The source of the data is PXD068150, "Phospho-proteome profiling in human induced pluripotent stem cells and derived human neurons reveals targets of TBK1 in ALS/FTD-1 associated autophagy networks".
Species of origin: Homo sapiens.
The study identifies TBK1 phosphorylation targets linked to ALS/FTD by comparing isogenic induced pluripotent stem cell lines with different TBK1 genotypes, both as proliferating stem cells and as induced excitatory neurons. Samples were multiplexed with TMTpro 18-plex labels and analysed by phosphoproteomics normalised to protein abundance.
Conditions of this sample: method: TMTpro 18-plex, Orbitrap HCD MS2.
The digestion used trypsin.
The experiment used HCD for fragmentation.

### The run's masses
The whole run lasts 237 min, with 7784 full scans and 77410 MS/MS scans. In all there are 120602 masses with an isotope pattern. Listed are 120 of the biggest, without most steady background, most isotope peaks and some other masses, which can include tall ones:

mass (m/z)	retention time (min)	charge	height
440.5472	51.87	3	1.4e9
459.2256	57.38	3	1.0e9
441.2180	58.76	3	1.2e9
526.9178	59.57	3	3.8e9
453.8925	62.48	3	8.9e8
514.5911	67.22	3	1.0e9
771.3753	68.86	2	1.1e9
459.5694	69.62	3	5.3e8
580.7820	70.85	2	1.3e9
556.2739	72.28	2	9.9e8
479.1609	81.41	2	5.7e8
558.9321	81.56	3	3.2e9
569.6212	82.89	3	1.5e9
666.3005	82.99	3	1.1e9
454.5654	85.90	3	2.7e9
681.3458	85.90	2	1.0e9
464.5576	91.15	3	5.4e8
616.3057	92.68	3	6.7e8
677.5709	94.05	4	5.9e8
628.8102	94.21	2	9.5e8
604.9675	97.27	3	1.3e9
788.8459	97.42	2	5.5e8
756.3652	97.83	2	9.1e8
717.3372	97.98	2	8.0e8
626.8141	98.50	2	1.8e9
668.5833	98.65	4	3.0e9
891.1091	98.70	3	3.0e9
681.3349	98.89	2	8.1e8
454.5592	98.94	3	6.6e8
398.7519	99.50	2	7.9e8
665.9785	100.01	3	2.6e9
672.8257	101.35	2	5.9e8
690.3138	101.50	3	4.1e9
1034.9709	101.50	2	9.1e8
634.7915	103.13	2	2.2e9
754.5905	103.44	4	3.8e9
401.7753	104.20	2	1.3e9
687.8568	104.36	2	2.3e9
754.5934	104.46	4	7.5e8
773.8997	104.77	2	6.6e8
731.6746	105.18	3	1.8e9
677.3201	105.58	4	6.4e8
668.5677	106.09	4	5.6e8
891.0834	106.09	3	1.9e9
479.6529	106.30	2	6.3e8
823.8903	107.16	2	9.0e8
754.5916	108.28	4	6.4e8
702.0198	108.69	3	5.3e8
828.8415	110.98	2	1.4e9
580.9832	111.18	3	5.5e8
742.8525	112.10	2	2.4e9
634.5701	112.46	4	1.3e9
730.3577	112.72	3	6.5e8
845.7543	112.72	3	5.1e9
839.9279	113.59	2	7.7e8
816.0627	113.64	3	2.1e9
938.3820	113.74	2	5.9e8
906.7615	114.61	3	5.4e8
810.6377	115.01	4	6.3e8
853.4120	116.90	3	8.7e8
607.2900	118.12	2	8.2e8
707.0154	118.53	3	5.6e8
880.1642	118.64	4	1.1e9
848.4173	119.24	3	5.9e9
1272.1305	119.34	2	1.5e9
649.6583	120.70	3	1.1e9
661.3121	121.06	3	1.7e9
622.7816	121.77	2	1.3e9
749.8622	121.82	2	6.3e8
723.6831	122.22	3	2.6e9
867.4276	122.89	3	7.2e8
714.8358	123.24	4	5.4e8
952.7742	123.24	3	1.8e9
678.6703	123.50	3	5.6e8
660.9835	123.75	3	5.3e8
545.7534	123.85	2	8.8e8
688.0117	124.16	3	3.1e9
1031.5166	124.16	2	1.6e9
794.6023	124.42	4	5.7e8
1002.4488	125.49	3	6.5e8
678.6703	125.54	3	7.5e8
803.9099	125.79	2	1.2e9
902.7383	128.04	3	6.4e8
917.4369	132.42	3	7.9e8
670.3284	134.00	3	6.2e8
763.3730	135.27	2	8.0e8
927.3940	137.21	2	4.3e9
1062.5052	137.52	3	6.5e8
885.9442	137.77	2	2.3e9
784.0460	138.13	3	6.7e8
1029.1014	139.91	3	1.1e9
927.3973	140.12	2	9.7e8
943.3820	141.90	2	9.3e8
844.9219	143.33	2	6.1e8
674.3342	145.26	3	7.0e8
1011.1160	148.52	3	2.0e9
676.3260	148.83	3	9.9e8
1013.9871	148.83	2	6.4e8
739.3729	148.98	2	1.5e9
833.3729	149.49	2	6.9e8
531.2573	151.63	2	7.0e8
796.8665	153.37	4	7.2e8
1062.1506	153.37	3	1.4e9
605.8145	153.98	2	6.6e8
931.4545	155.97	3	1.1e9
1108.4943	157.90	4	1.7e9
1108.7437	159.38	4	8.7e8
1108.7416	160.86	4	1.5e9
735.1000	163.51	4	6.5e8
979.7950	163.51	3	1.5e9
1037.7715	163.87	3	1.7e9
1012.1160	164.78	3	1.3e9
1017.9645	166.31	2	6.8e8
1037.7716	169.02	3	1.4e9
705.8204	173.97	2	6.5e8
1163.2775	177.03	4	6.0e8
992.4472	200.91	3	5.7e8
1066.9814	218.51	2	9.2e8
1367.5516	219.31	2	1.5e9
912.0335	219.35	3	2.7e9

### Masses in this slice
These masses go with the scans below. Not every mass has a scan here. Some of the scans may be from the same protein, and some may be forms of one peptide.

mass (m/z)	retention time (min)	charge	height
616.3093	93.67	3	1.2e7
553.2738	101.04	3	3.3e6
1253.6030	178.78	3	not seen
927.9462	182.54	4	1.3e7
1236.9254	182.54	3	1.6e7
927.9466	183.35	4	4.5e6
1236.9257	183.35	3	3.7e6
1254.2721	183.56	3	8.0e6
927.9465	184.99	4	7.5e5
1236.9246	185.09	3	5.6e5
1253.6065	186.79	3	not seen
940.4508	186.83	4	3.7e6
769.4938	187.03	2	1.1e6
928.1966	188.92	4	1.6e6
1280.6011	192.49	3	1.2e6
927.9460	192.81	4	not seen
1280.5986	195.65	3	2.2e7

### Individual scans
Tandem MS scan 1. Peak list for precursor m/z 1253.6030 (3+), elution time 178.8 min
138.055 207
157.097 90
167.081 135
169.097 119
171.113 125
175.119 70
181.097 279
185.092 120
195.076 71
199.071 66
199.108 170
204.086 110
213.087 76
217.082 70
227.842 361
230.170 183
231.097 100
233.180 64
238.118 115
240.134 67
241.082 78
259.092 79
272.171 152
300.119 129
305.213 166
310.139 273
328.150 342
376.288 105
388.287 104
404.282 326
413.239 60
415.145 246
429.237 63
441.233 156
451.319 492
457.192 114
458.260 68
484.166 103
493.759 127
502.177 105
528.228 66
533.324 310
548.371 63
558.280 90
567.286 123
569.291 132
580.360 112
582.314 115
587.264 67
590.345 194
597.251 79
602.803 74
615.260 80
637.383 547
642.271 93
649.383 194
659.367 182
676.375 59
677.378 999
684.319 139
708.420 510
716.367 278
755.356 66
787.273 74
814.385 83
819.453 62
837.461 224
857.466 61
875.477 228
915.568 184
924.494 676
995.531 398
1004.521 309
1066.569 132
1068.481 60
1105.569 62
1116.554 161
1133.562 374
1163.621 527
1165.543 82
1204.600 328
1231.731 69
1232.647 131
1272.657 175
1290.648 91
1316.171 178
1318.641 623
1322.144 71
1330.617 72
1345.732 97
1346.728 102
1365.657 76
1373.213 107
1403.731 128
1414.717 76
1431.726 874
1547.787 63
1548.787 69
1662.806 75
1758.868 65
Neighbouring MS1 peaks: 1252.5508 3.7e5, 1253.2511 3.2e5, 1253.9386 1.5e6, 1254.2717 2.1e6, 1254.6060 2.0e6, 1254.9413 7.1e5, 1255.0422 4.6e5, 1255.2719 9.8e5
Putative peptide: (tmtpro)-VEGSPTEEANLPTELQDNSLS(ph)PAASEAGEK(tmtpro) (fairly confident)
Identified fragments:
| m/z | ion |
|---|---|
| 157.097 | int. SP-28 |
| 167.081 | int. SP-18 |
| 169.097 | int. PA |
| 171.113 | int. PT-28 |
| 181.097 | int. PT-18 |
| 185.092 | int. SP |
| 199.071 | int. SE-18 |
| 199.108 | int. PT |
| 213.087 | int. TE-18 |
| 217.082 | int. SE |
| 231.097 | int. TE |
| 240.134 | int. PAA |
| 241.082 | int. EE-18 |
| 259.092 | int. EE |
| 305.213 | cleaved tag |
| 310.139 | int. PTE-18 |
| 328.150 | int. PTE |
| 376.288 | a1 |
| 404.282 | b1 |
| 441.233 | int. LPTE |
| 451.319 | y1 |
| 457.192 | int. PTEE |
| 528.228 | int. PTEEA |
| 533.324 | b2 |
| 569.291 | int. PTELQ |
| 580.360 | y2 |
| 582.314 | y9^2 |
| 590.345 | b3 |
| 637.383 | y3 |
| 642.271 | int. PTEEAN |
| 649.383 | a4 |
| 659.367 | b4-18 |
| 677.378 | b4 |
| 684.319 | int. PTELQD |
| 708.420 | y4 |
| 814.385 | y13-17^2 |
| 819.453 | y5-18 |
| 837.461 | y5 |
| 857.466 | b6-18 |
| 875.477 | b6 |
| 924.494 | y6 |
| 995.531 | y7 |
| 1004.521 | b7 |
| 1066.569 | y8 |
| 1105.569 | a8 |
| 1133.562 | b8 |
| 1163.621 | y9 |
| 1204.600 | b9 |
| 1232.647 | y10-98 |
| 1290.648 | a10 |
| 1318.641 | b10 |
| 1330.617 | y10 |
| 1345.732 | y11-98 |
| 1346.728 | y11-98+i |
| 1403.731 | a11 |
| 1431.726 | b11 |
| 1758.868 | b14 |

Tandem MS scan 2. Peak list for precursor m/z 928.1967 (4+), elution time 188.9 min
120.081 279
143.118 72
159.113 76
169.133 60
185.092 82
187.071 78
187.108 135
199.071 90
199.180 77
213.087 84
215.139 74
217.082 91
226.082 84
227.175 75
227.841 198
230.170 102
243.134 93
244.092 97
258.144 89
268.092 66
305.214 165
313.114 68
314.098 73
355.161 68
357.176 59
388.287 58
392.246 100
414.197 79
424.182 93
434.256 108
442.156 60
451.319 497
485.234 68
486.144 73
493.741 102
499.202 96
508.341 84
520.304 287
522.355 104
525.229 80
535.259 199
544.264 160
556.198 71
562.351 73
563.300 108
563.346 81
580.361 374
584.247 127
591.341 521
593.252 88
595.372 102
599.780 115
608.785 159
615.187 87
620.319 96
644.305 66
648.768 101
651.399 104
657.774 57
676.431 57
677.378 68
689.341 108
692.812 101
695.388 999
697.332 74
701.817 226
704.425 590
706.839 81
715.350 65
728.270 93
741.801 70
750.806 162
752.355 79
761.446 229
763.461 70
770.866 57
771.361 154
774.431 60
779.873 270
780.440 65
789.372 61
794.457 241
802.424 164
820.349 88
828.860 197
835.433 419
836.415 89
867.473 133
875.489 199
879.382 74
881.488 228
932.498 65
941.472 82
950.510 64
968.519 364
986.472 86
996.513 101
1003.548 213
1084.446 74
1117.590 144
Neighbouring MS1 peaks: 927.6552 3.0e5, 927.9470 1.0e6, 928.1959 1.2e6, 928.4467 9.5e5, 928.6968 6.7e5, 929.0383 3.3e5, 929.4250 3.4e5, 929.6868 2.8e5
Putative peptide: (tmtpro)-SQALGNQNS(ph)ENEILLEGDDDTLSSVDEK(tmtpro) at M+1 (confident)
Identified fragments:
| m/z | ion |
|---|---|
| 305.214 | cleaved tag |
| 357.176 | int. NEI |
| 392.246 | b1 |
| 451.319 | y1 |
| 520.304 | b2 |
| 562.351 | y2-18 |
| 563.346 | a3 |
| 580.361 | y2 |
| 591.341 | b3 |
| 676.431 | a4 |
| 677.378 | y3-18 |
| 695.388 | y3 |
| 704.425 | b4 |
| 761.446 | b5 |
| 794.457 | y4 |
| 875.489 | b6 |
| 881.488 | y5 |
| 950.510 | y6-18 |
| 968.519 | y6 |
| 1003.548 | b7 |
| 1117.590 | b8 |

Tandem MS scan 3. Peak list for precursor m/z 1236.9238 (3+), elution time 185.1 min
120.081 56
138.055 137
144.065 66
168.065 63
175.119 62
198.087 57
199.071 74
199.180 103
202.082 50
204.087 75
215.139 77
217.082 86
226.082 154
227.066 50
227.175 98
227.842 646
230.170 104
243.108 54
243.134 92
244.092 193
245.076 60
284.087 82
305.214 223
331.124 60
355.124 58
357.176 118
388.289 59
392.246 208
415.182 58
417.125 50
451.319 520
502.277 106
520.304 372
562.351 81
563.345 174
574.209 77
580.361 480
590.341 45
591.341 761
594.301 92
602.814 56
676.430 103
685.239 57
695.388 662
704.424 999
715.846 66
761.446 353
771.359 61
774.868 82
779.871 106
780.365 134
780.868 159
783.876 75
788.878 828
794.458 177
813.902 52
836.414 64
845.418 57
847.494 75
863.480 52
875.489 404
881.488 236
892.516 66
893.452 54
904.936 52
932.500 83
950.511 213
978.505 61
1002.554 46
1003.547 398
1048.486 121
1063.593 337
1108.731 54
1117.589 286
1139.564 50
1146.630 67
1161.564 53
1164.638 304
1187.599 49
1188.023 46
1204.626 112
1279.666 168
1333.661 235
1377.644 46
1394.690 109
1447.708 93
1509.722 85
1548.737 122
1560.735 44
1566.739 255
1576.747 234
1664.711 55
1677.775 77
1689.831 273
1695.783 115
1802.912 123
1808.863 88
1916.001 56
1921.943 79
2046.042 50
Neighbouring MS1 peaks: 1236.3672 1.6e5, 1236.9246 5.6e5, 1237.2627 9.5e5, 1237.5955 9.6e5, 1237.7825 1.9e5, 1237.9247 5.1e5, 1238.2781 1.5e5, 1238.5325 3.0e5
Putative peptide: (tmtpro)-SQALGNQNSENEILLEGDDDTLS(ph)SVDEK(tmtpro) (fairly confident); alternatively (tmtpro)-SQALGNQNSENEILLEGDDDTLSS(ph)VDEK(tmtpro) (doubtful)
Identified fragments, assuming the first:
| m/z | ion |
|---|---|
| 199.071 | int. SE-18 |
| 199.180 | int. IL-28 |
| 202.082 | int. NS |
| 215.139 | int. TL |
| 217.082 | int. SE |
| 226.082 | int. EN-18 |
| 227.066 | int. DE-18 |
| 227.175 | int. IL |
| 243.108 | int. NQ |
| 243.134 | int. EI |
| 244.092 | int. EN |
| 245.076 | int. DE |
| 305.214 | cleaved tag |
| 331.124 | int. NSE |
| 357.176 | int. NEI |
| 392.246 | b1 |
| 415.182 | int. LEGD |
| 417.125 | int. EGDD |
| 451.319 | y1 |
| 520.304 | b2 |
| 562.351 | y2-18 |
| 563.345 | a3 |
| 580.361 | y2 |
| 591.341 | b3 |
| 676.430 | a4 |
| 695.388 | y3 |
| 704.424 | b4 |
| 761.446 | b5 |
| 783.876 | y12-98^2 |
| 794.458 | y4 |
| 847.494 | a6 |
| 863.480 | y5-18 |
| 875.489 | b6 |
| 881.488 | y5 |
| 904.936 | y14-98^2 |
| 950.511 | y6-98 |
| 1003.547 | b7 |
| 1048.486 | y6 |
| 1063.593 | y7-98 |
| 1117.589 | b8 |
| 1139.564 | y18-98^2 |
| 1161.564 | y7 |
| 1164.638 | y8-98 |
| 1187.599 | b9-17 |
| 1204.626 | b9 |
| 1279.666 | y9-98 |
| 1333.661 | b10 |
| 1377.644 | y9 |
| 1394.690 | y10-98 |
| 1447.708 | b11 |
| 1509.722 | y11-98 |
| 1566.739 | y12-98 |
| 1576.747 | b12 |
| 1664.711 | y12 |
| 1689.831 | b13 |
| 1695.783 | y13-98 |
| 1802.912 | b14 |
| 1808.863 | y14-98 |
| 1916.001 | b15 |
| 1921.943 | y15-98 |

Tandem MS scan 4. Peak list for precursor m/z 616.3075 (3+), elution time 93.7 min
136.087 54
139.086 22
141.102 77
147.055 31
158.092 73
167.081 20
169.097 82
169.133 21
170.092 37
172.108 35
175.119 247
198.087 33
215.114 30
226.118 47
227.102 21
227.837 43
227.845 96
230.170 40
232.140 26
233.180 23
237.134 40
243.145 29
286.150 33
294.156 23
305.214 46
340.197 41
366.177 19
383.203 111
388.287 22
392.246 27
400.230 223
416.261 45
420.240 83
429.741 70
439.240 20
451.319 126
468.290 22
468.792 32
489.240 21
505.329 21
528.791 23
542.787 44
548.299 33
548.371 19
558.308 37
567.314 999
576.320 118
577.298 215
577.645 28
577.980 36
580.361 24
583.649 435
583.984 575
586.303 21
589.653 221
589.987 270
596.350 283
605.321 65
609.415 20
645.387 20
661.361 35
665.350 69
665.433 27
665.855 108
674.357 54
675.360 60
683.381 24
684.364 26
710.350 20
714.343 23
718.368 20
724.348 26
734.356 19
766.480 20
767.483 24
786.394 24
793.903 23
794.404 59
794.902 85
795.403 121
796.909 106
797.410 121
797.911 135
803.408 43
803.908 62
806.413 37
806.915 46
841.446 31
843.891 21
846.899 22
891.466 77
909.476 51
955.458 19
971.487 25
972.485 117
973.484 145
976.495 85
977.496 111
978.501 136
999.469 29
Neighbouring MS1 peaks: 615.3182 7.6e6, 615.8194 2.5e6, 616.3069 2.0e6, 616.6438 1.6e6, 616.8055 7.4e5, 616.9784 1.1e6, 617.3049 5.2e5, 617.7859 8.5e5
Putative peptide: (tmtpro)-DAGGPRPES(ph)PVPAGR (confident)
Identified fragments:
| m/z | ion |
|---|---|
| 158.092 | y1-17 |
| 175.119 | y1 |
| 215.114 | y2-17 |
| 226.118 | int. PAG |
| 232.140 | y2 |
| 286.150 | y3-17 |
| 305.214 | cleaved tag |
| 383.203 | y4-17 |
| 392.246 | a1 |
| 400.230 | y4 |
| 420.240 | b1 |
| 429.741 | b6^2 |
| 542.787 | b8^2 |
| 548.299 | b3 |
| 577.298 | b9-98^2 |
| 583.649 | p-98^3 |
| 583.984 | p-98^3+i |
| 596.350 | y6 |
| 605.321 | b4 |
| 665.350 | y14-98^2 |
| 665.855 | y14-98^2+i |
| 675.360 | b11-98^2 |
| 684.364 | b5-18 |
| 714.343 | y14^2 |
| 724.348 | b11^2 |
| 841.446 | b6-17 |
| 891.466 | y9-98 |

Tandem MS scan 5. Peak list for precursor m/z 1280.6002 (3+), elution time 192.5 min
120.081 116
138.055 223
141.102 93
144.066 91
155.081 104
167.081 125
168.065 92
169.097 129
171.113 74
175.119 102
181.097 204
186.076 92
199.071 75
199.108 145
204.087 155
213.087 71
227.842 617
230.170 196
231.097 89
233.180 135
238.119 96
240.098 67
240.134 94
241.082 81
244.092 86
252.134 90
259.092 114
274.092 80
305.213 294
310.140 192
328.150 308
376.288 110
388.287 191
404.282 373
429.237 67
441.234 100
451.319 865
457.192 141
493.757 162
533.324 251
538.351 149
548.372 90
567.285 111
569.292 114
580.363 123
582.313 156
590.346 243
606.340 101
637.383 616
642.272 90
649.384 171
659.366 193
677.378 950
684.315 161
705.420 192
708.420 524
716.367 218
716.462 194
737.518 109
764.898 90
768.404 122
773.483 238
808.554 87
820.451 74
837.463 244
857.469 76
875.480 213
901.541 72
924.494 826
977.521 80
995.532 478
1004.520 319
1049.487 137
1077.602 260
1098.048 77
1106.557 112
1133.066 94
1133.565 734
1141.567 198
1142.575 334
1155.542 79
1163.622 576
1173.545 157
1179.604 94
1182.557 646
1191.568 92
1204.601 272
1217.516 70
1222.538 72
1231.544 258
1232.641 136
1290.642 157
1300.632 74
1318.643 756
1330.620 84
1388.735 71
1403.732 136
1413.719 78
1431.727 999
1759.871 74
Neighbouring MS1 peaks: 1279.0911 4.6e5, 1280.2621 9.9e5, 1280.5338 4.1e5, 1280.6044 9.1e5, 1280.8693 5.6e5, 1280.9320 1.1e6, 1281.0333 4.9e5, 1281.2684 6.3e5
Putative peptide: (tmtpro)-VEGSPTEEANLPTELQDNS(ph)LS(ph)PAASEAGEK(tmtpro) at M+1 (leaning); alternatively (tmtpro)-VEGSPTEEANLPT(ph)ELQDNSLS(ph)PAASEAGEK(tmtpro) at M+1 (doubtful)
Identified fragments, assuming the first:
| m/z | ion |
|---|---|
| 141.102 | int. PA-28 |
| 169.097 | int. PA |
| 171.113 | int. PT-28 |
| 181.097 | int. PT-18 |
| 199.108 | int. PT |
| 213.087 | int. TE-18 |
| 231.097 | int. TE |
| 240.134 | int. PAA |
| 241.082 | int. EE-18 |
| 244.092 | int. QD |
| 259.092 | int. EE |
| 305.213 | cleaved tag |
| 310.140 | int. PTE-18 |
| 328.150 | int. PTE |
| 376.288 | a1 |
| 404.282 | b1 |
| 441.234 | int. LPTE |
| 451.319 | y1 |
| 457.192 | int. PTEE |
| 533.324 | b2 |
| 569.292 | int. PTELQ |
| 580.363 | y2 |
| 582.313 | y9^2 |
| 590.346 | b3 |
| 637.383 | y3 |
| 642.272 | int. PTEEAN |
| 649.384 | a4 |
| 659.366 | b4-18 |
| 677.378 | b4 |
| 684.315 | int. PTELQD |
| 708.420 | y4 |
| 837.463 | y5 |
| 857.469 | b6-18 |
| 875.480 | b6 |
| 924.494 | y6 |
| 977.521 | y7-18 |
| 995.532 | y7 |
| 1004.520 | b7 |
| 1133.565 | b8 |
| 1155.542 | y19-98^2 |
| 1163.622 | y9 |
| 1204.601 | b9 |
| 1232.641 | y10-98 |
| 1290.642 | a10 |
| 1300.632 | b10-18 |
| 1318.643 | b10 |
| 1330.620 | y10 |
| 1403.732 | a11 |
| 1413.719 | b11-18 |
| 1431.727 | b11 |

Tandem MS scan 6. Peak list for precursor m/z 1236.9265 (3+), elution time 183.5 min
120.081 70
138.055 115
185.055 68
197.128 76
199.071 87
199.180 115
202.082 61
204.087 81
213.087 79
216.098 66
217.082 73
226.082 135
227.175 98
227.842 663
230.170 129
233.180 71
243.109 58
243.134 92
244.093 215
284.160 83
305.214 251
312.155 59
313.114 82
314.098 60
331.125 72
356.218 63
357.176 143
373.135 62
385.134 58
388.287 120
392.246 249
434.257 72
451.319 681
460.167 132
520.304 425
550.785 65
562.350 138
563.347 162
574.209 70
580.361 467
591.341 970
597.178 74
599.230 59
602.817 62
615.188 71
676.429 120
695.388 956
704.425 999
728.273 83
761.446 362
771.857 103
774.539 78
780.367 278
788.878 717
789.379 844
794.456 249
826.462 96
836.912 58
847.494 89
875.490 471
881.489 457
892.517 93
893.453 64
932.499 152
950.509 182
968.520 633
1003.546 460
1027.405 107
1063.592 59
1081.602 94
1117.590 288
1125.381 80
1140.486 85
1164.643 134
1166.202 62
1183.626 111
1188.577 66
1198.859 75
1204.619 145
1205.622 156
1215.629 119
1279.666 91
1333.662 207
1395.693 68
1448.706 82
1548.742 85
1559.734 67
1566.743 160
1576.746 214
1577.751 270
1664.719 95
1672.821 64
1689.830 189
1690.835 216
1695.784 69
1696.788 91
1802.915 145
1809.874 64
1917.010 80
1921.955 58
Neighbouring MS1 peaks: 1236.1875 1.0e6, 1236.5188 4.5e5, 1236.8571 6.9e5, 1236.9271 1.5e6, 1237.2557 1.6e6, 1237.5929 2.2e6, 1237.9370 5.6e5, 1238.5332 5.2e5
The same precursor as scan 3, but 2 min earlier. A modification may sit on another residue here, which would move the fragments between the two sites. Shared peaks include scan 3's b13, b14, y1, y2, y3, y4, y5 and y12.
Putative peptide: (tmtpro)-SQALGNQNSENEILLEGDDDT(ph)LSSVDEK(tmtpro) (fairly confident)
Identified fragments:
| m/z | ion |
|---|---|
| 199.071 | int. SE-18 |
| 199.180 | int. IL-28 |
| 202.082 | int. NS |
| 216.098 | int. EN-28 |
| 217.082 | int. SE |
| 226.082 | int. EN-18 |
| 227.175 | int. IL |
| 243.109 | int. NQ |
| 243.134 | int. EI |
| 244.093 | int. EN |
| 305.214 | cleaved tag |
| 313.114 | int. NSE-18 |
| 331.125 | int. NSE |
| 356.218 | int. EIL |
| 357.176 | int. NEI |
| 373.135 | int. ENE |
| 392.246 | b1 |
| 451.319 | y1 |
| 460.167 | int. SENE |
| 520.304 | b2 |
| 562.350 | y2-18 |
| 563.347 | a3 |
| 580.361 | y2 |
| 591.341 | b3 |
| 676.429 | a4 |
| 695.388 | y3 |
| 704.425 | b4 |
| 761.446 | b5 |
| 794.456 | y4 |
| 847.494 | a6 |
| 875.490 | b6 |
| 881.489 | y5 |
| 950.509 | y6-18 |
| 968.520 | y6 |
| 1003.546 | b7 |
| 1063.592 | y7-18 |
| 1081.602 | y7 |
| 1117.590 | b8 |
| 1164.643 | y8-98 |
| 1204.619 | b9 |
| 1205.622 | b9+i |
| 1279.666 | y9-98 |
| 1333.662 | b10 |
| 1566.743 | y12-98 |
| 1576.746 | b12 |
| 1577.751 | b12+i |
| 1664.719 | y12 |
| 1672.821 | b13-17 |
| 1689.830 | b13 |
| 1690.835 | b13+i |
| 1695.784 | y13-98 |
| 1696.788 | y13-98+i |
| 1802.915 | b14 |
| 1921.955 | y15-98 |

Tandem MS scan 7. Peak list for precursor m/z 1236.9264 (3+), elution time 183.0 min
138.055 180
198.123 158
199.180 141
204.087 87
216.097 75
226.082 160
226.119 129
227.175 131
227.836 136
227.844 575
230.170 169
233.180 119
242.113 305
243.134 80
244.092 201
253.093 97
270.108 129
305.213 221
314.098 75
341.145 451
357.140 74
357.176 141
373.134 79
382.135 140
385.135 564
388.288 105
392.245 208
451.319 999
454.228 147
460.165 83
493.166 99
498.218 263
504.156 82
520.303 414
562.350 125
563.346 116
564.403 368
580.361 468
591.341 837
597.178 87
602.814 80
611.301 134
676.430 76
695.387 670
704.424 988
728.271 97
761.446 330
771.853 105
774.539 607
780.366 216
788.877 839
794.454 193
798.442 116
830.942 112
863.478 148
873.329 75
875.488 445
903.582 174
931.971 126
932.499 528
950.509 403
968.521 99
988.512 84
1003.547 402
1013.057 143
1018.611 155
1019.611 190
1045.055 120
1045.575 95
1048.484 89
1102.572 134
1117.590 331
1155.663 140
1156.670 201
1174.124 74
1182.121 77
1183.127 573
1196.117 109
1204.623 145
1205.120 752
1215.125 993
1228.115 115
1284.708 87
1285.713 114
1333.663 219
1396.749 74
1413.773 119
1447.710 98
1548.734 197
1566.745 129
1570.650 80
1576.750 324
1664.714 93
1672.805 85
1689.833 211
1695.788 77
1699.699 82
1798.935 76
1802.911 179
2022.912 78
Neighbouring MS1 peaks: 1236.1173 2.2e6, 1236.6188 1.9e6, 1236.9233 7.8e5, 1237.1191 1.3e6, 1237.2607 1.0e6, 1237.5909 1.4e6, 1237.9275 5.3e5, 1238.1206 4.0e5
The same precursor as scan 6. A modification may sit on another residue here, which would move the fragments between the two sites. Shared peaks include scan 6's b12, b13, b14, y1, y2, y3, y4 and y12.
Putative peptide: (tmtpro)-SQALGNQNSENEILLEGDDDTLSS(ph)VDEK(tmtpro) (fairly confident); alternatively (tmtpro)-SQALGNQNSENEILLEGDDDTLS(ph)SVDEK(tmtpro) (doubtful)
Identified fragments, assuming the first:
| m/z | ion |
|---|---|
| 305.213 | cleaved tag |
| 357.176 | int. NEI |
| 373.134 | int. ENE |
| 392.245 | b1 |
| 451.319 | y1 |
| 460.165 | int. SENE |
| 520.303 | b2 |
| 562.350 | y2-18 |
| 563.346 | a3 |
| 580.361 | y2 |
| 591.341 | b3 |
| 676.430 | a4 |
| 695.387 | y3 |
| 704.424 | b4 |
| 761.446 | b5 |
| 794.454 | y4 |
| 863.478 | y5-98 |
| 875.488 | b6 |
| 950.509 | y6-98 |
| 1003.547 | b7 |
| 1048.484 | y6 |
| 1117.590 | b8 |
| 1204.623 | b9 |
| 1333.663 | b10 |
| 1447.710 | b11 |
| 1566.745 | y12-98 |
| 1576.750 | b12 |
| 1664.714 | y12 |
| 1672.805 | b13-17 |
| 1689.833 | b13 |
| 1695.788 | y13-98 |
| 1802.911 | b14 |

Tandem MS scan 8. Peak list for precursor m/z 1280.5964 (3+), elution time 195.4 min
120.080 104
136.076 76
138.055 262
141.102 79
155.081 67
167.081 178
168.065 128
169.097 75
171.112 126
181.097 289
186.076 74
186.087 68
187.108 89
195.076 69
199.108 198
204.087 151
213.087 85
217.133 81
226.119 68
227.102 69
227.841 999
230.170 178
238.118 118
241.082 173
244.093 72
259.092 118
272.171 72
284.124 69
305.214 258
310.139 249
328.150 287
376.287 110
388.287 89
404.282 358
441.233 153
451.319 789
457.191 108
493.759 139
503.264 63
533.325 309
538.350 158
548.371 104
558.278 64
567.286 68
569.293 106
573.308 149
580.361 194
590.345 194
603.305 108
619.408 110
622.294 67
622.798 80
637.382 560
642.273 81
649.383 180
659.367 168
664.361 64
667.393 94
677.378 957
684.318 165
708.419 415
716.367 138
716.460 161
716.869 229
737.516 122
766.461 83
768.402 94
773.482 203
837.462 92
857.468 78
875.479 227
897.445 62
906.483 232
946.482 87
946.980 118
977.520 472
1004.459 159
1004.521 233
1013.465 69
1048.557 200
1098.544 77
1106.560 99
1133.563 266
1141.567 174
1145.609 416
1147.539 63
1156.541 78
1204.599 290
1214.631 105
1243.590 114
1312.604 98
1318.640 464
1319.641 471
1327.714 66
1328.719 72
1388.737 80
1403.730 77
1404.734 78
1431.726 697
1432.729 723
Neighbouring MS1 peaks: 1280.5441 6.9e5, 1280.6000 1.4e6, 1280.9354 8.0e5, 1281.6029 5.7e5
Putative peptide: (tmtpro)-VEGSPTEEANLPTELQDNSLS(ph)PAAS(ph)EAGEK(tmtpro) at M+1 (fairly confident); alternatively (tmtpro)-VEGSPTEEANLPTELQDNS(ph)LSPAAS(ph)EAGEK(tmtpro) at M+1 (doubtful)
Identified fragments, assuming the first:
| m/z | ion |
|---|---|
| 141.102 | int. PA-28 |
| 169.097 | int. PA |
| 171.112 | int. PT-28 |
| 181.097 | int. PT-18 |
| 186.087 | int. AN |
| 199.108 | int. PT |
| 241.082 | int. EE-18 |
| 244.093 | int. QD |
| 259.092 | int. EE |
| 305.214 | cleaved tag |
| 310.139 | int. PTE-18 |
| 328.150 | int. PTE |
| 376.287 | a1 |
| 404.282 | b1 |
| 441.233 | int. LPTE |
| 451.319 | y1 |
| 457.191 | int. PTEE |
| 533.325 | b2 |
| 569.293 | int. PTELQ |
| 573.308 | y9-98^2 |
| 580.361 | y2 |
| 590.345 | b3 |
| 622.294 | y9^2 |
| 622.798 | y9^2+i |
| 637.382 | y3 |
| 642.273 | int. PTEEAN |
| 649.383 | a4 |
| 659.367 | b4-18 |
| 677.378 | b4 |
| 684.318 | int. PTELQD |
| 708.419 | y4 |
| 837.462 | y5 |
| 857.468 | b6-18 |
| 875.479 | b6 |
| 906.483 | y6-98 |
| 977.520 | y7-98 |
| 1004.459 | y6 |
| 1004.521 | b7 |
| 1048.557 | y8-98 |
| 1133.563 | b8 |
| 1145.609 | y9-98 |
| 1204.599 | b9 |
| 1243.590 | y9 |
| 1312.604 | y10-98 |
| 1318.640 | b10 |
| 1319.641 | b10+i |
| 1403.730 | a11 |
| 1404.734 | a11+i |
| 1431.726 | b11 |
| 1432.729 | b11+i |

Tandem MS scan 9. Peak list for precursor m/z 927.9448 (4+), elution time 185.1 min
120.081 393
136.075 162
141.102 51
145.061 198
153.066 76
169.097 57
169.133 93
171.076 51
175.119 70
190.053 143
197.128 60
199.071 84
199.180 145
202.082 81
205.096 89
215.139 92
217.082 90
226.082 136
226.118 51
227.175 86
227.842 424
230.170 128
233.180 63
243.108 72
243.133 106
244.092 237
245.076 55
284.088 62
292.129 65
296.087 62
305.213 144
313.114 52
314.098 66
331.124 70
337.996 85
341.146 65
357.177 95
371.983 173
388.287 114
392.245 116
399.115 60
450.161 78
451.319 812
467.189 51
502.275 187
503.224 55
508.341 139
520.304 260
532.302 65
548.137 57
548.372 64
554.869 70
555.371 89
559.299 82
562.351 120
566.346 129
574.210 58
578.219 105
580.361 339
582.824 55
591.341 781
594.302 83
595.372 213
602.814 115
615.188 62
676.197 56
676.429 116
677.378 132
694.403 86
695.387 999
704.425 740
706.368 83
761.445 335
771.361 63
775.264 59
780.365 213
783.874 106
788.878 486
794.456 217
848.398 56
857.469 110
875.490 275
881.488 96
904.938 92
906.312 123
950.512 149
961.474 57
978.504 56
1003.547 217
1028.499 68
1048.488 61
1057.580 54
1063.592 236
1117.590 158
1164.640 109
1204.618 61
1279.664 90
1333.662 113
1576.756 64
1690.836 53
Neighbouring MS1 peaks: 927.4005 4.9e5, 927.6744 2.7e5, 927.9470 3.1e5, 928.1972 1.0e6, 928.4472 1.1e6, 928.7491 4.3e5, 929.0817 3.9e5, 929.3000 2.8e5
Same neutral mass as scan 3, in a different charge state and at about the same time. Recurring here: that scan's b10, b12, y1, y2, y3, y4, y5 and y6.
Putative peptide: (tmtpro)-SQALGNQNSENEILLEGDDDTLS(ph)SVDEK(tmtpro) (confident)
Identified fragments:
| m/z | ion |
|---|---|
| 197.128 | int. TL-18 |
| 199.071 | int. SE-18 |
| 199.180 | int. IL-28 |
| 202.082 | int. NS |
| 215.139 | int. TL |
| 217.082 | int. SE |
| 226.082 | int. EN-18 |
| 227.175 | int. IL |
| 243.108 | int. NQ |
| 243.133 | int. EI |
| 244.092 | int. EN |
| 245.076 | int. DE |
| 305.213 | cleaved tag |
| 313.114 | int. NSE-18 |
| 331.124 | int. NSE |
| 357.177 | int. NEI |
| 392.245 | b1 |
| 451.319 | y1 |
| 467.189 | int. LS(ph)SV |
| 520.304 | b2 |
| 532.302 | y7-98^2 |
| 562.351 | y2-18 |
| 580.361 | y2 |
| 582.824 | y8-98^2 |
| 591.341 | b3 |
| 676.429 | a4 |
| 677.378 | y3-18 |
| 695.387 | y3 |
| 704.425 | b4 |
| 761.445 | b5 |
| 780.365 | y25^4 |
| 783.874 | y12-98^2 |
| 794.456 | y4 |
| 848.398 | y13-98^2 |
| 875.490 | b6 |
| 881.488 | y5 |
| 904.938 | y14-98^2 |
| 950.512 | y6-98 |
| 961.474 | y15-98^2 |
| 1003.547 | b7 |
| 1048.488 | y6 |
| 1063.592 | y7-98 |
| 1117.590 | b8 |
| 1164.640 | y8-98 |
| 1204.618 | b9 |
| 1279.664 | y9-98 |
| 1333.662 | b10 |
| 1576.756 | b12 |

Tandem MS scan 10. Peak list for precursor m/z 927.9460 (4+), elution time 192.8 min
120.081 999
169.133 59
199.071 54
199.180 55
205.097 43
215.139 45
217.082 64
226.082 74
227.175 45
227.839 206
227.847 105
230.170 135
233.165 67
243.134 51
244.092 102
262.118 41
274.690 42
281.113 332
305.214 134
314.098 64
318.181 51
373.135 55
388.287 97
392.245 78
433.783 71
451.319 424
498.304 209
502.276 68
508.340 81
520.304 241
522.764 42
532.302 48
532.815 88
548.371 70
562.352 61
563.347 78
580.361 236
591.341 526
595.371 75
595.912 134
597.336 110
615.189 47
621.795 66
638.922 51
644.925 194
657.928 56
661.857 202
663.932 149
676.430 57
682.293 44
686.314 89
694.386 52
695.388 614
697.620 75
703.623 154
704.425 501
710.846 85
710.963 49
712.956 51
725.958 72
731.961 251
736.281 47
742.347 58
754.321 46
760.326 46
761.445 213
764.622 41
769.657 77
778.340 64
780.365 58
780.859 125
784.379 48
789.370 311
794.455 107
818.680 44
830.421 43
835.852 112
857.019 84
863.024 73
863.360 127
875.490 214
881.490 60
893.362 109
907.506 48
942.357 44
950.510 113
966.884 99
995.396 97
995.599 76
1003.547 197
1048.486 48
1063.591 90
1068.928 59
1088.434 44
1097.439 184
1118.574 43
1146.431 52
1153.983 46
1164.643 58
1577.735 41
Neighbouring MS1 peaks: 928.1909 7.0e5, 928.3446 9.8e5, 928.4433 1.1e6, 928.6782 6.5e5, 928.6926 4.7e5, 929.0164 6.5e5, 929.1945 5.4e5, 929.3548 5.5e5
The same neutral mass as scan 7, in a different charge state, but 10 min later. A modification may sit on another residue here, which would move the fragments between the two sites. Recurring here: that scan's b5, b6, b7, y1, y2, y3, y4 and y6.
Putative peptide: (tmtpro)-SQALGNQNSENEILLEGDDDTLS(ph)SVDEK(tmtpro) (fairly confident)
Identified fragments:
| m/z | ion |
|---|---|
| 305.214 | cleaved tag |
| 373.135 | int. ENE |
| 392.245 | b1 |
| 451.319 | y1 |
| 520.304 | b2 |
| 532.302 | y7-98^2 |
| 562.352 | y2-18 |
| 563.347 | a3 |
| 580.361 | y2 |
| 591.341 | b3 |
| 676.430 | a4 |
| 695.388 | y3 |
| 704.425 | b4 |
| 761.445 | b5 |
| 780.365 | y25^4 |
| 794.455 | y4 |
| 875.490 | b6 |
| 881.490 | y5 |
| 950.510 | y6-98 |
| 1003.547 | b7 |
| 1048.486 | y6 |
| 1063.591 | y7-98 |
| 1164.643 | y8-98 |

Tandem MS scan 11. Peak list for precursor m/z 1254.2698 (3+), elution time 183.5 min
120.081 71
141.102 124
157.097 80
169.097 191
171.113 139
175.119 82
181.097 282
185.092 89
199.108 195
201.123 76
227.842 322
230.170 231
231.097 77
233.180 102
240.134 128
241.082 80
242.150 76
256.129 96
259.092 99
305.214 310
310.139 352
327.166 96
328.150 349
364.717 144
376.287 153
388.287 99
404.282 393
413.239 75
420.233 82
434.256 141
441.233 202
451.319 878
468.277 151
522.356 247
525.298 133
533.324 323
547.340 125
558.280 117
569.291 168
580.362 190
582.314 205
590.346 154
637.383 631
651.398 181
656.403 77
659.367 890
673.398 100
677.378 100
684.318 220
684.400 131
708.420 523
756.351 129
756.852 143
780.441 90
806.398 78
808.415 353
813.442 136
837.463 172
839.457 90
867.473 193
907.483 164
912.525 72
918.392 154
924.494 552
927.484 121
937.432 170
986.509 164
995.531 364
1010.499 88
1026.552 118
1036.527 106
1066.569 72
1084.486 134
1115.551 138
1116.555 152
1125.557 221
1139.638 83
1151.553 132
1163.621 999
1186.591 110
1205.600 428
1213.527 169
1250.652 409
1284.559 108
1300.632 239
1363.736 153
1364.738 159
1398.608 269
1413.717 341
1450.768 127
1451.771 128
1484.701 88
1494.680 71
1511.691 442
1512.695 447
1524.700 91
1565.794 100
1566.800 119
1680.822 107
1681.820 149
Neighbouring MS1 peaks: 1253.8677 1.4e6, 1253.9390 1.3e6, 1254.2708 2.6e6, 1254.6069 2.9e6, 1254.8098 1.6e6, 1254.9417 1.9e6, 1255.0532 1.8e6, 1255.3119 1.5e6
Putative peptide: (tmtpro)-VEGSPT(ph)EEANLPTELQDN(deam)SLSPAASEAGEK(tmtpro) at M+1 (fairly confident)
Identified fragments:
| m/z | ion |
|---|---|
| 141.102 | int. PA-28 |
| 157.097 | int. SP-28 |
| 169.097 | int. PA |
| 171.113 | int. PT-28 |
| 181.097 | int. PT-18 |
| 185.092 | int. SP |
| 199.108 | int. PT |
| 201.123 | int. SL |
| 231.097 | int. TE |
| 240.134 | int. PAA |
| 241.082 | int. EE-18 |
| 242.150 | int. LQ |
| 256.129 | int. SPA |
| 259.092 | int. EE |
| 305.214 | cleaved tag |
| 310.139 | int. PTE-18 |
| 327.166 | int. SPAA |
| 328.150 | int. PTE |
| 376.287 | a1 |
| 404.282 | b1 |
| 441.233 | int. LPTE |
| 451.319 | y1 |
| 533.324 | b2 |
| 569.291 | int. PTELQ |
| 580.362 | y2 |
| 582.314 | y9^2 |
| 590.346 | b3 |
| 637.383 | y3 |
| 659.367 | b4-18 |
| 677.378 | b4 |
| 684.318 | int. PTELQD |
| 708.420 | y4 |
| 837.463 | y5 |
| 924.494 | y6 |
| 937.432 | b6-18 |
| 986.509 | b7-98 |
| 995.531 | y7 |
| 1066.569 | y8 |
| 1084.486 | b7 |
| 1115.551 | b8-98 |
| 1116.555 | b8-98+i |
| 1163.621 | y9 |
| 1186.591 | b9-98 |
| 1213.527 | b8 |
| 1250.652 | y10 |
| 1284.559 | b9 |
| 1300.632 | b10-98 |
| 1363.736 | y11 |
| 1364.738 | y11+i |
| 1398.608 | b10 |
| 1413.717 | b11-98 |
| 1450.768 | y12 |
| 1451.771 | y12+i |
| 1511.691 | b11 |
| 1512.695 | b11+i |
| 1565.794 | y13 |
| 1566.800 | y13+i |
| 1680.822 | y14 |
| 1681.820 | y14+i |

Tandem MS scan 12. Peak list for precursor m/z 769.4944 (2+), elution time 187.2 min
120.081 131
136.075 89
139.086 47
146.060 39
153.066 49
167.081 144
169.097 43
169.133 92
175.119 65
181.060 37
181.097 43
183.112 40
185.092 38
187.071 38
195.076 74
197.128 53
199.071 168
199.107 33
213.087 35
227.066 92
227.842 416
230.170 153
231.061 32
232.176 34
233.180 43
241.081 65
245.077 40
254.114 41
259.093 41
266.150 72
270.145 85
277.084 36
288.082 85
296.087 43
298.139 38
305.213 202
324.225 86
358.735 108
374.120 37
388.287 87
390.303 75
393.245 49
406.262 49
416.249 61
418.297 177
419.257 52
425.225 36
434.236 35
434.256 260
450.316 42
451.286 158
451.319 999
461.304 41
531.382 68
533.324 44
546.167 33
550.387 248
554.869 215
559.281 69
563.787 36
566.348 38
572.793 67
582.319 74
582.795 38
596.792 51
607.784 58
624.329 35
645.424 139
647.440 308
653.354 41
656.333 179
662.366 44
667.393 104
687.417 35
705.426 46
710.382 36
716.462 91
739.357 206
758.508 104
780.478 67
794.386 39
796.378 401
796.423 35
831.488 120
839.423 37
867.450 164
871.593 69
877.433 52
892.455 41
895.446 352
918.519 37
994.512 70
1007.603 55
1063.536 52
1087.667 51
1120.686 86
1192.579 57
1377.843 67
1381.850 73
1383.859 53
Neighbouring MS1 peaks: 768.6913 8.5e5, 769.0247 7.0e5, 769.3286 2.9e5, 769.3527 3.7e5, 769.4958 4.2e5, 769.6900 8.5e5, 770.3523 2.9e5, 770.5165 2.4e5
Putative peptide: (tmtpro)-IINILTDK(tmtpro) (confident)
Identified fragments:
| m/z | ion |
|---|---|
| 305.213 | cleaved tag |
| 390.303 | a1 |
| 418.297 | b1 |
| 451.319 | y1 |
| 531.382 | b2 |
| 566.348 | y2 |
| 645.424 | b3 |
| 667.393 | y3 |
| 758.508 | b4 |
| 780.478 | y4 |
| 871.593 | b5 |
| 1007.603 | y6 |
| 1087.667 | b7 |
| 1120.686 | y7 |

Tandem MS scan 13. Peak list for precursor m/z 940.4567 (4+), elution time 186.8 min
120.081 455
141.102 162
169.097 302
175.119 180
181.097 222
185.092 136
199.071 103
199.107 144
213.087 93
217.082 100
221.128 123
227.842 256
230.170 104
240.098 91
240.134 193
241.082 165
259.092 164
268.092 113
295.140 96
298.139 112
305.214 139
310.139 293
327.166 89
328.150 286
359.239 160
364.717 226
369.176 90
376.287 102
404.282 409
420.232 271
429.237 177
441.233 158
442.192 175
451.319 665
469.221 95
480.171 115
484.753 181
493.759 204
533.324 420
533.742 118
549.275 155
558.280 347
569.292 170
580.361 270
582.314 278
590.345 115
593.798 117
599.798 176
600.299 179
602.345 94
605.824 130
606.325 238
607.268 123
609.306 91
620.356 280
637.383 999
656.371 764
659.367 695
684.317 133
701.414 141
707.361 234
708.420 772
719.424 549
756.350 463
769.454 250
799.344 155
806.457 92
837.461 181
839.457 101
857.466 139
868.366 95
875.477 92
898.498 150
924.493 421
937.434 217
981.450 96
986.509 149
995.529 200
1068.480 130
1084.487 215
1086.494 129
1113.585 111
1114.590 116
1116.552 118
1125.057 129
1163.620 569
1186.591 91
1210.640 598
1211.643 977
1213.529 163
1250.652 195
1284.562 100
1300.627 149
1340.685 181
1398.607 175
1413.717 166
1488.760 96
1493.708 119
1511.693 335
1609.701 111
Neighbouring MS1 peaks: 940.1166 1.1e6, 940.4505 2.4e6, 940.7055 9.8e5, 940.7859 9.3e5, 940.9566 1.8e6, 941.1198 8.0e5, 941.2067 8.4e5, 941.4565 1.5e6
Same neutral mass as scan 1, at another charge, but 8 min later. A modification may sit on another residue here, which would move the fragments between the two sites. Shared peaks include scan 1's y2, y3, y4, y5, y6, y7, y9 and y9^2.
Putative peptide: (tmtpro)-VEGS(ph)PTEEANLPTELQDNSLSPAASEAGEK(tmtpro) (confident)
Identified fragments:
| m/z | ion |
|---|---|
| 240.134 | int. PAA |
| 305.214 | cleaved tag |
| 310.139 | int. PTE-18 |
| 327.166 | int. SPAA |
| 328.150 | int. PTE |
| 376.287 | a1 |
| 404.282 | b1 |
| 441.233 | int. LPTE |
| 451.319 | y1 |
| 533.324 | b2 |
| 569.292 | int. PTELQ |
| 580.361 | y2 |
| 582.314 | y9^2 |
| 590.345 | b3 |
| 620.356 | y3-17 |
| 637.383 | y3 |
| 659.367 | b4-98 |
| 684.317 | int. PTELQD |
| 708.420 | y4 |
| 837.461 | y5 |
| 857.466 | b6-98 |
| 924.493 | y6 |
| 937.434 | b6-18 |
| 986.509 | b7-98 |
| 995.529 | y7 |
| 1084.487 | b7 |
| 1163.620 | y9 |
| 1186.591 | b9-98 |
| 1213.529 | b8 |
| 1250.652 | y10 |
| 1284.562 | b9 |
| 1300.627 | b10-98 |
| 1398.607 | b10 |
| 1413.717 | b11-98 |
| 1511.693 | b11 |

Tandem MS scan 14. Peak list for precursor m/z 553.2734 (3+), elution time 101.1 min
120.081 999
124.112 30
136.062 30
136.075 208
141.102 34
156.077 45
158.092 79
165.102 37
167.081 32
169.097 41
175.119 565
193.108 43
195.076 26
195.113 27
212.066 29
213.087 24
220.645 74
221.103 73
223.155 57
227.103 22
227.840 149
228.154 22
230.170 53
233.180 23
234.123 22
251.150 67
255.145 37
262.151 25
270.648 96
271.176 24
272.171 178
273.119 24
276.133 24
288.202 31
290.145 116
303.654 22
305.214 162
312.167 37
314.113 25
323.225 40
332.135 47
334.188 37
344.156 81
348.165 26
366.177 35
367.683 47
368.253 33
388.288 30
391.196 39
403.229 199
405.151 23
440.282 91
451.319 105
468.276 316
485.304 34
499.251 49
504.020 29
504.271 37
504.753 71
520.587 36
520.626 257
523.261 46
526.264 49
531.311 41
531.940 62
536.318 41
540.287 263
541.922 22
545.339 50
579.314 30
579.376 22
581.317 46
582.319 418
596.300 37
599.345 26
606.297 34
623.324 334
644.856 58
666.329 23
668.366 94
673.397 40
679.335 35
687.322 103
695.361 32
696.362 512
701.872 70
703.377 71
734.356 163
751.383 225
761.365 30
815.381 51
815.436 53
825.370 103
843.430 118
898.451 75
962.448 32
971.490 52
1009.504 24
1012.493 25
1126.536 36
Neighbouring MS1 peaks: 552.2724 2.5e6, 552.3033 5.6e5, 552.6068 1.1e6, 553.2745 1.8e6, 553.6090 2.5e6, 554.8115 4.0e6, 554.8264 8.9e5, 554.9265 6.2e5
Putative peptide: (tmtpro)-YNNFQM(ox)HLDR (confident)
Identified fragments:
| m/z | ion |
|---|---|
| 120.081 | imm F |
| 136.075 | imm Y |
| 158.092 | y1-17 |
| 175.119 | y1 |
| 223.155 | int. HL-28 |
| 251.150 | int. HL |
| 270.648 | y4^2 |
| 273.119 | y2-17 |
| 276.133 | int. FQ |
| 290.145 | y2 |
| 305.214 | cleaved tag |
| 366.177 | int. HLD |
| 403.229 | y3 |
| 440.282 | a1 |
| 468.276 | b1 |
| 523.261 | y4-17 |
| 531.940 | p-64^3 |
| 540.287 | y4 |
| 582.319 | b2 |
| 623.324 | y5-64 |
| 668.366 | a3 |
| 679.335 | b3-17 |
| 687.322 | y5 |
| 696.362 | b3 |
| 751.383 | y6-64 |
| 815.381 | y6 |
| 815.436 | a4 |
| 843.430 | b4 |
| 898.451 | y7-64 |
| 962.448 | y7 |
| 971.490 | b5 |
| 1012.493 | y8-64 |
| 1126.536 | y9-64 |

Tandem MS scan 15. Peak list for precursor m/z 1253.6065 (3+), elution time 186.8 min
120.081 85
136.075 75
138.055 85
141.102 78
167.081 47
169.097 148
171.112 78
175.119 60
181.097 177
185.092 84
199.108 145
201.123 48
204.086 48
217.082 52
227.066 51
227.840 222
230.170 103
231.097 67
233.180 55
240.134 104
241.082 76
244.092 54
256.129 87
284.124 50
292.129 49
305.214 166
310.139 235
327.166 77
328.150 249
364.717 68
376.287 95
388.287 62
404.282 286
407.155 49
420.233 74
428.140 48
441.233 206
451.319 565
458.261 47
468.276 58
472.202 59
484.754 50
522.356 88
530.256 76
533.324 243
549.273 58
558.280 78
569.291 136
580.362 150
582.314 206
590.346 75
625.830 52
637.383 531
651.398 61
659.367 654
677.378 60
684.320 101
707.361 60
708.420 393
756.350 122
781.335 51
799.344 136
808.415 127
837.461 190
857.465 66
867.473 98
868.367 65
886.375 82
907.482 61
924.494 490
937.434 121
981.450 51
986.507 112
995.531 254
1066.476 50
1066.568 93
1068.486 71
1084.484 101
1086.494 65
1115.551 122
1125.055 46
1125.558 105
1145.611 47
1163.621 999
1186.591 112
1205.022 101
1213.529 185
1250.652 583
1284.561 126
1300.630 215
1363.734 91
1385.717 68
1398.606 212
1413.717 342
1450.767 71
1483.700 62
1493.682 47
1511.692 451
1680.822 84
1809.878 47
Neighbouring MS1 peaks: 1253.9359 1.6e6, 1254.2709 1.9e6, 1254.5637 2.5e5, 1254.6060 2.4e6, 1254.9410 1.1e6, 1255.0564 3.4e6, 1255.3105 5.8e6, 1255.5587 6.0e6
Same neutral mass as scan 13, in a different charge state and at about the same time. The peaks in common include scan 13's y3, y4, y5, y6, y7, y9, y9^2 and y10.
Putative peptide: (tmtpro)-VEGS(ph)PTEEANLPTELQDNSLSPAASEAGEK(tmtpro) (confident)
Identified fragments:
| m/z | ion |
|---|---|
| 141.102 | int. PA-28 |
| 167.081 | int. SP-18 |
| 169.097 | int. PA |
| 171.112 | int. PT-28 |
| 181.097 | int. PT-18 |
| 185.092 | int. SP |
| 199.108 | int. PT |
| 201.123 | int. SL |
| 217.082 | int. SE |
| 231.097 | int. TE |
| 240.134 | int. PAA |
| 244.092 | int. QD |
| 256.129 | int. SPA |
| 305.214 | cleaved tag |
| 310.139 | int. PTE-18 |
| 327.166 | int. SPAA |
| 328.150 | int. PTE |
| 376.287 | a1 |
| 404.282 | b1 |
| 441.233 | int. LPTE |
| 451.319 | y1 |
| 533.324 | b2 |
| 569.291 | int. PTELQ |
| 580.362 | y2 |
| 582.314 | y9^2 |
| 590.346 | b3 |
| 625.830 | y10^2 |
| 637.383 | y3 |
| 659.367 | b4-98 |
| 684.320 | int. PTELQD |
| 708.420 | y4 |
| 837.461 | y5 |
| 857.465 | b6-98 |
| 924.494 | y6 |
| 937.434 | b6-18 |
| 986.507 | b7-98 |
| 995.531 | y7 |
| 1066.476 | b7-18 |
| 1066.568 | y8 |
| 1084.484 | b7 |
| 1115.551 | b8-98 |
| 1145.611 | y9-18 |
| 1163.621 | y9 |
| 1186.591 | b9-98 |
| 1213.529 | b8 |
| 1250.652 | y10 |
| 1284.561 | b9 |
| 1300.630 | b10-98 |
| 1363.734 | y11 |
| 1398.606 | b10 |
| 1413.717 | b11-98 |
| 1450.767 | y12 |
| 1483.700 | a11 |
| 1493.682 | b11-18 |
| 1511.692 | b11 |

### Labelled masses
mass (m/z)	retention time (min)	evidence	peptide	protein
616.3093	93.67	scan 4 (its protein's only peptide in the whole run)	(tmtpro)-DAGGPRPES(ph)PVPAGR	PTDSS2 (rests on one peptide)
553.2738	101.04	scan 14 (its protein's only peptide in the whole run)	(tmtpro)-YNNFQM(ox)HLDR	SEC24D (rests on one peptide)
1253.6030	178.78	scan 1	(tmtpro)-VEGSPTEEANLPTELQDNSLS(ph)PAASEAGEK(tmtpro)	LRBA
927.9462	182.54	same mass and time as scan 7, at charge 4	(tmtpro)-SQALGNQNSENEILLEGDDDTLSS(ph)VDEK(tmtpro) (site uncertain)	LRBA
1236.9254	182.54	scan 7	(tmtpro)-SQALGNQNSENEILLEGDDDTLSS(ph)VDEK(tmtpro) (site uncertain)	LRBA
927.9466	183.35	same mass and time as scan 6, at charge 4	(tmtpro)-SQALGNQNSENEILLEGDDDT(ph)LSSVDEK(tmtpro)	LRBA
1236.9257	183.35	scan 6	(tmtpro)-SQALGNQNSENEILLEGDDDT(ph)LSSVDEK(tmtpro)	LRBA
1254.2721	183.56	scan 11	(tmtpro)-VEGSPT(ph)EEANLPTELQDN(deam)SLSPAASEAGEK(tmtpro) at M+1	LRBA
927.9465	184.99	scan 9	(tmtpro)-SQALGNQNSENEILLEGDDDTLS(ph)SVDEK(tmtpro)	LRBA
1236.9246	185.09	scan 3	(tmtpro)-SQALGNQNSENEILLEGDDDTLS(ph)SVDEK(tmtpro) (site uncertain)	LRBA
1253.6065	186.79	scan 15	(tmtpro)-VEGS(ph)PTEEANLPTELQDNSLSPAASEAGEK(tmtpro)	LRBA
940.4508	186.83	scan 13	(tmtpro)-VEGS(ph)PTEEANLPTELQDNSLSPAASEAGEK(tmtpro)	LRBA
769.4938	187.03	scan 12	(tmtpro)-IINILTDK(tmtpro)	LRBA
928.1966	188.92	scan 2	(tmtpro)-SQALGNQNS(ph)ENEILLEGDDDTLSSVDEK(tmtpro) at M+1	LRBA
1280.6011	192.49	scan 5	(tmtpro)-VEGSPTEEANLPTELQDNS(ph)LS(ph)PAASEAGEK(tmtpro) at M+1 (site uncertain)	LRBA
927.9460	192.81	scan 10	(tmtpro)-SQALGNQNSENEILLEGDDDTLS(ph)SVDEK(tmtpro)	LRBA
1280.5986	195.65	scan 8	(tmtpro)-VEGSPTEEANLPTELQDNSLS(ph)PAAS(ph)EAGEK(tmtpro) at M+1 (site uncertain)	LRBA

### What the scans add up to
- Scans 1, 2, 3, 5, 6, 7, 8, 9, 10, 11, 12, 13 and 15: 3 peptides of Lipopolysaccharide-responsive and beige-like anchor protein (LRBA, P50851). These scans cover residues 1115-1144, 1957-1964 and 2042-2069 of its 2863 residues.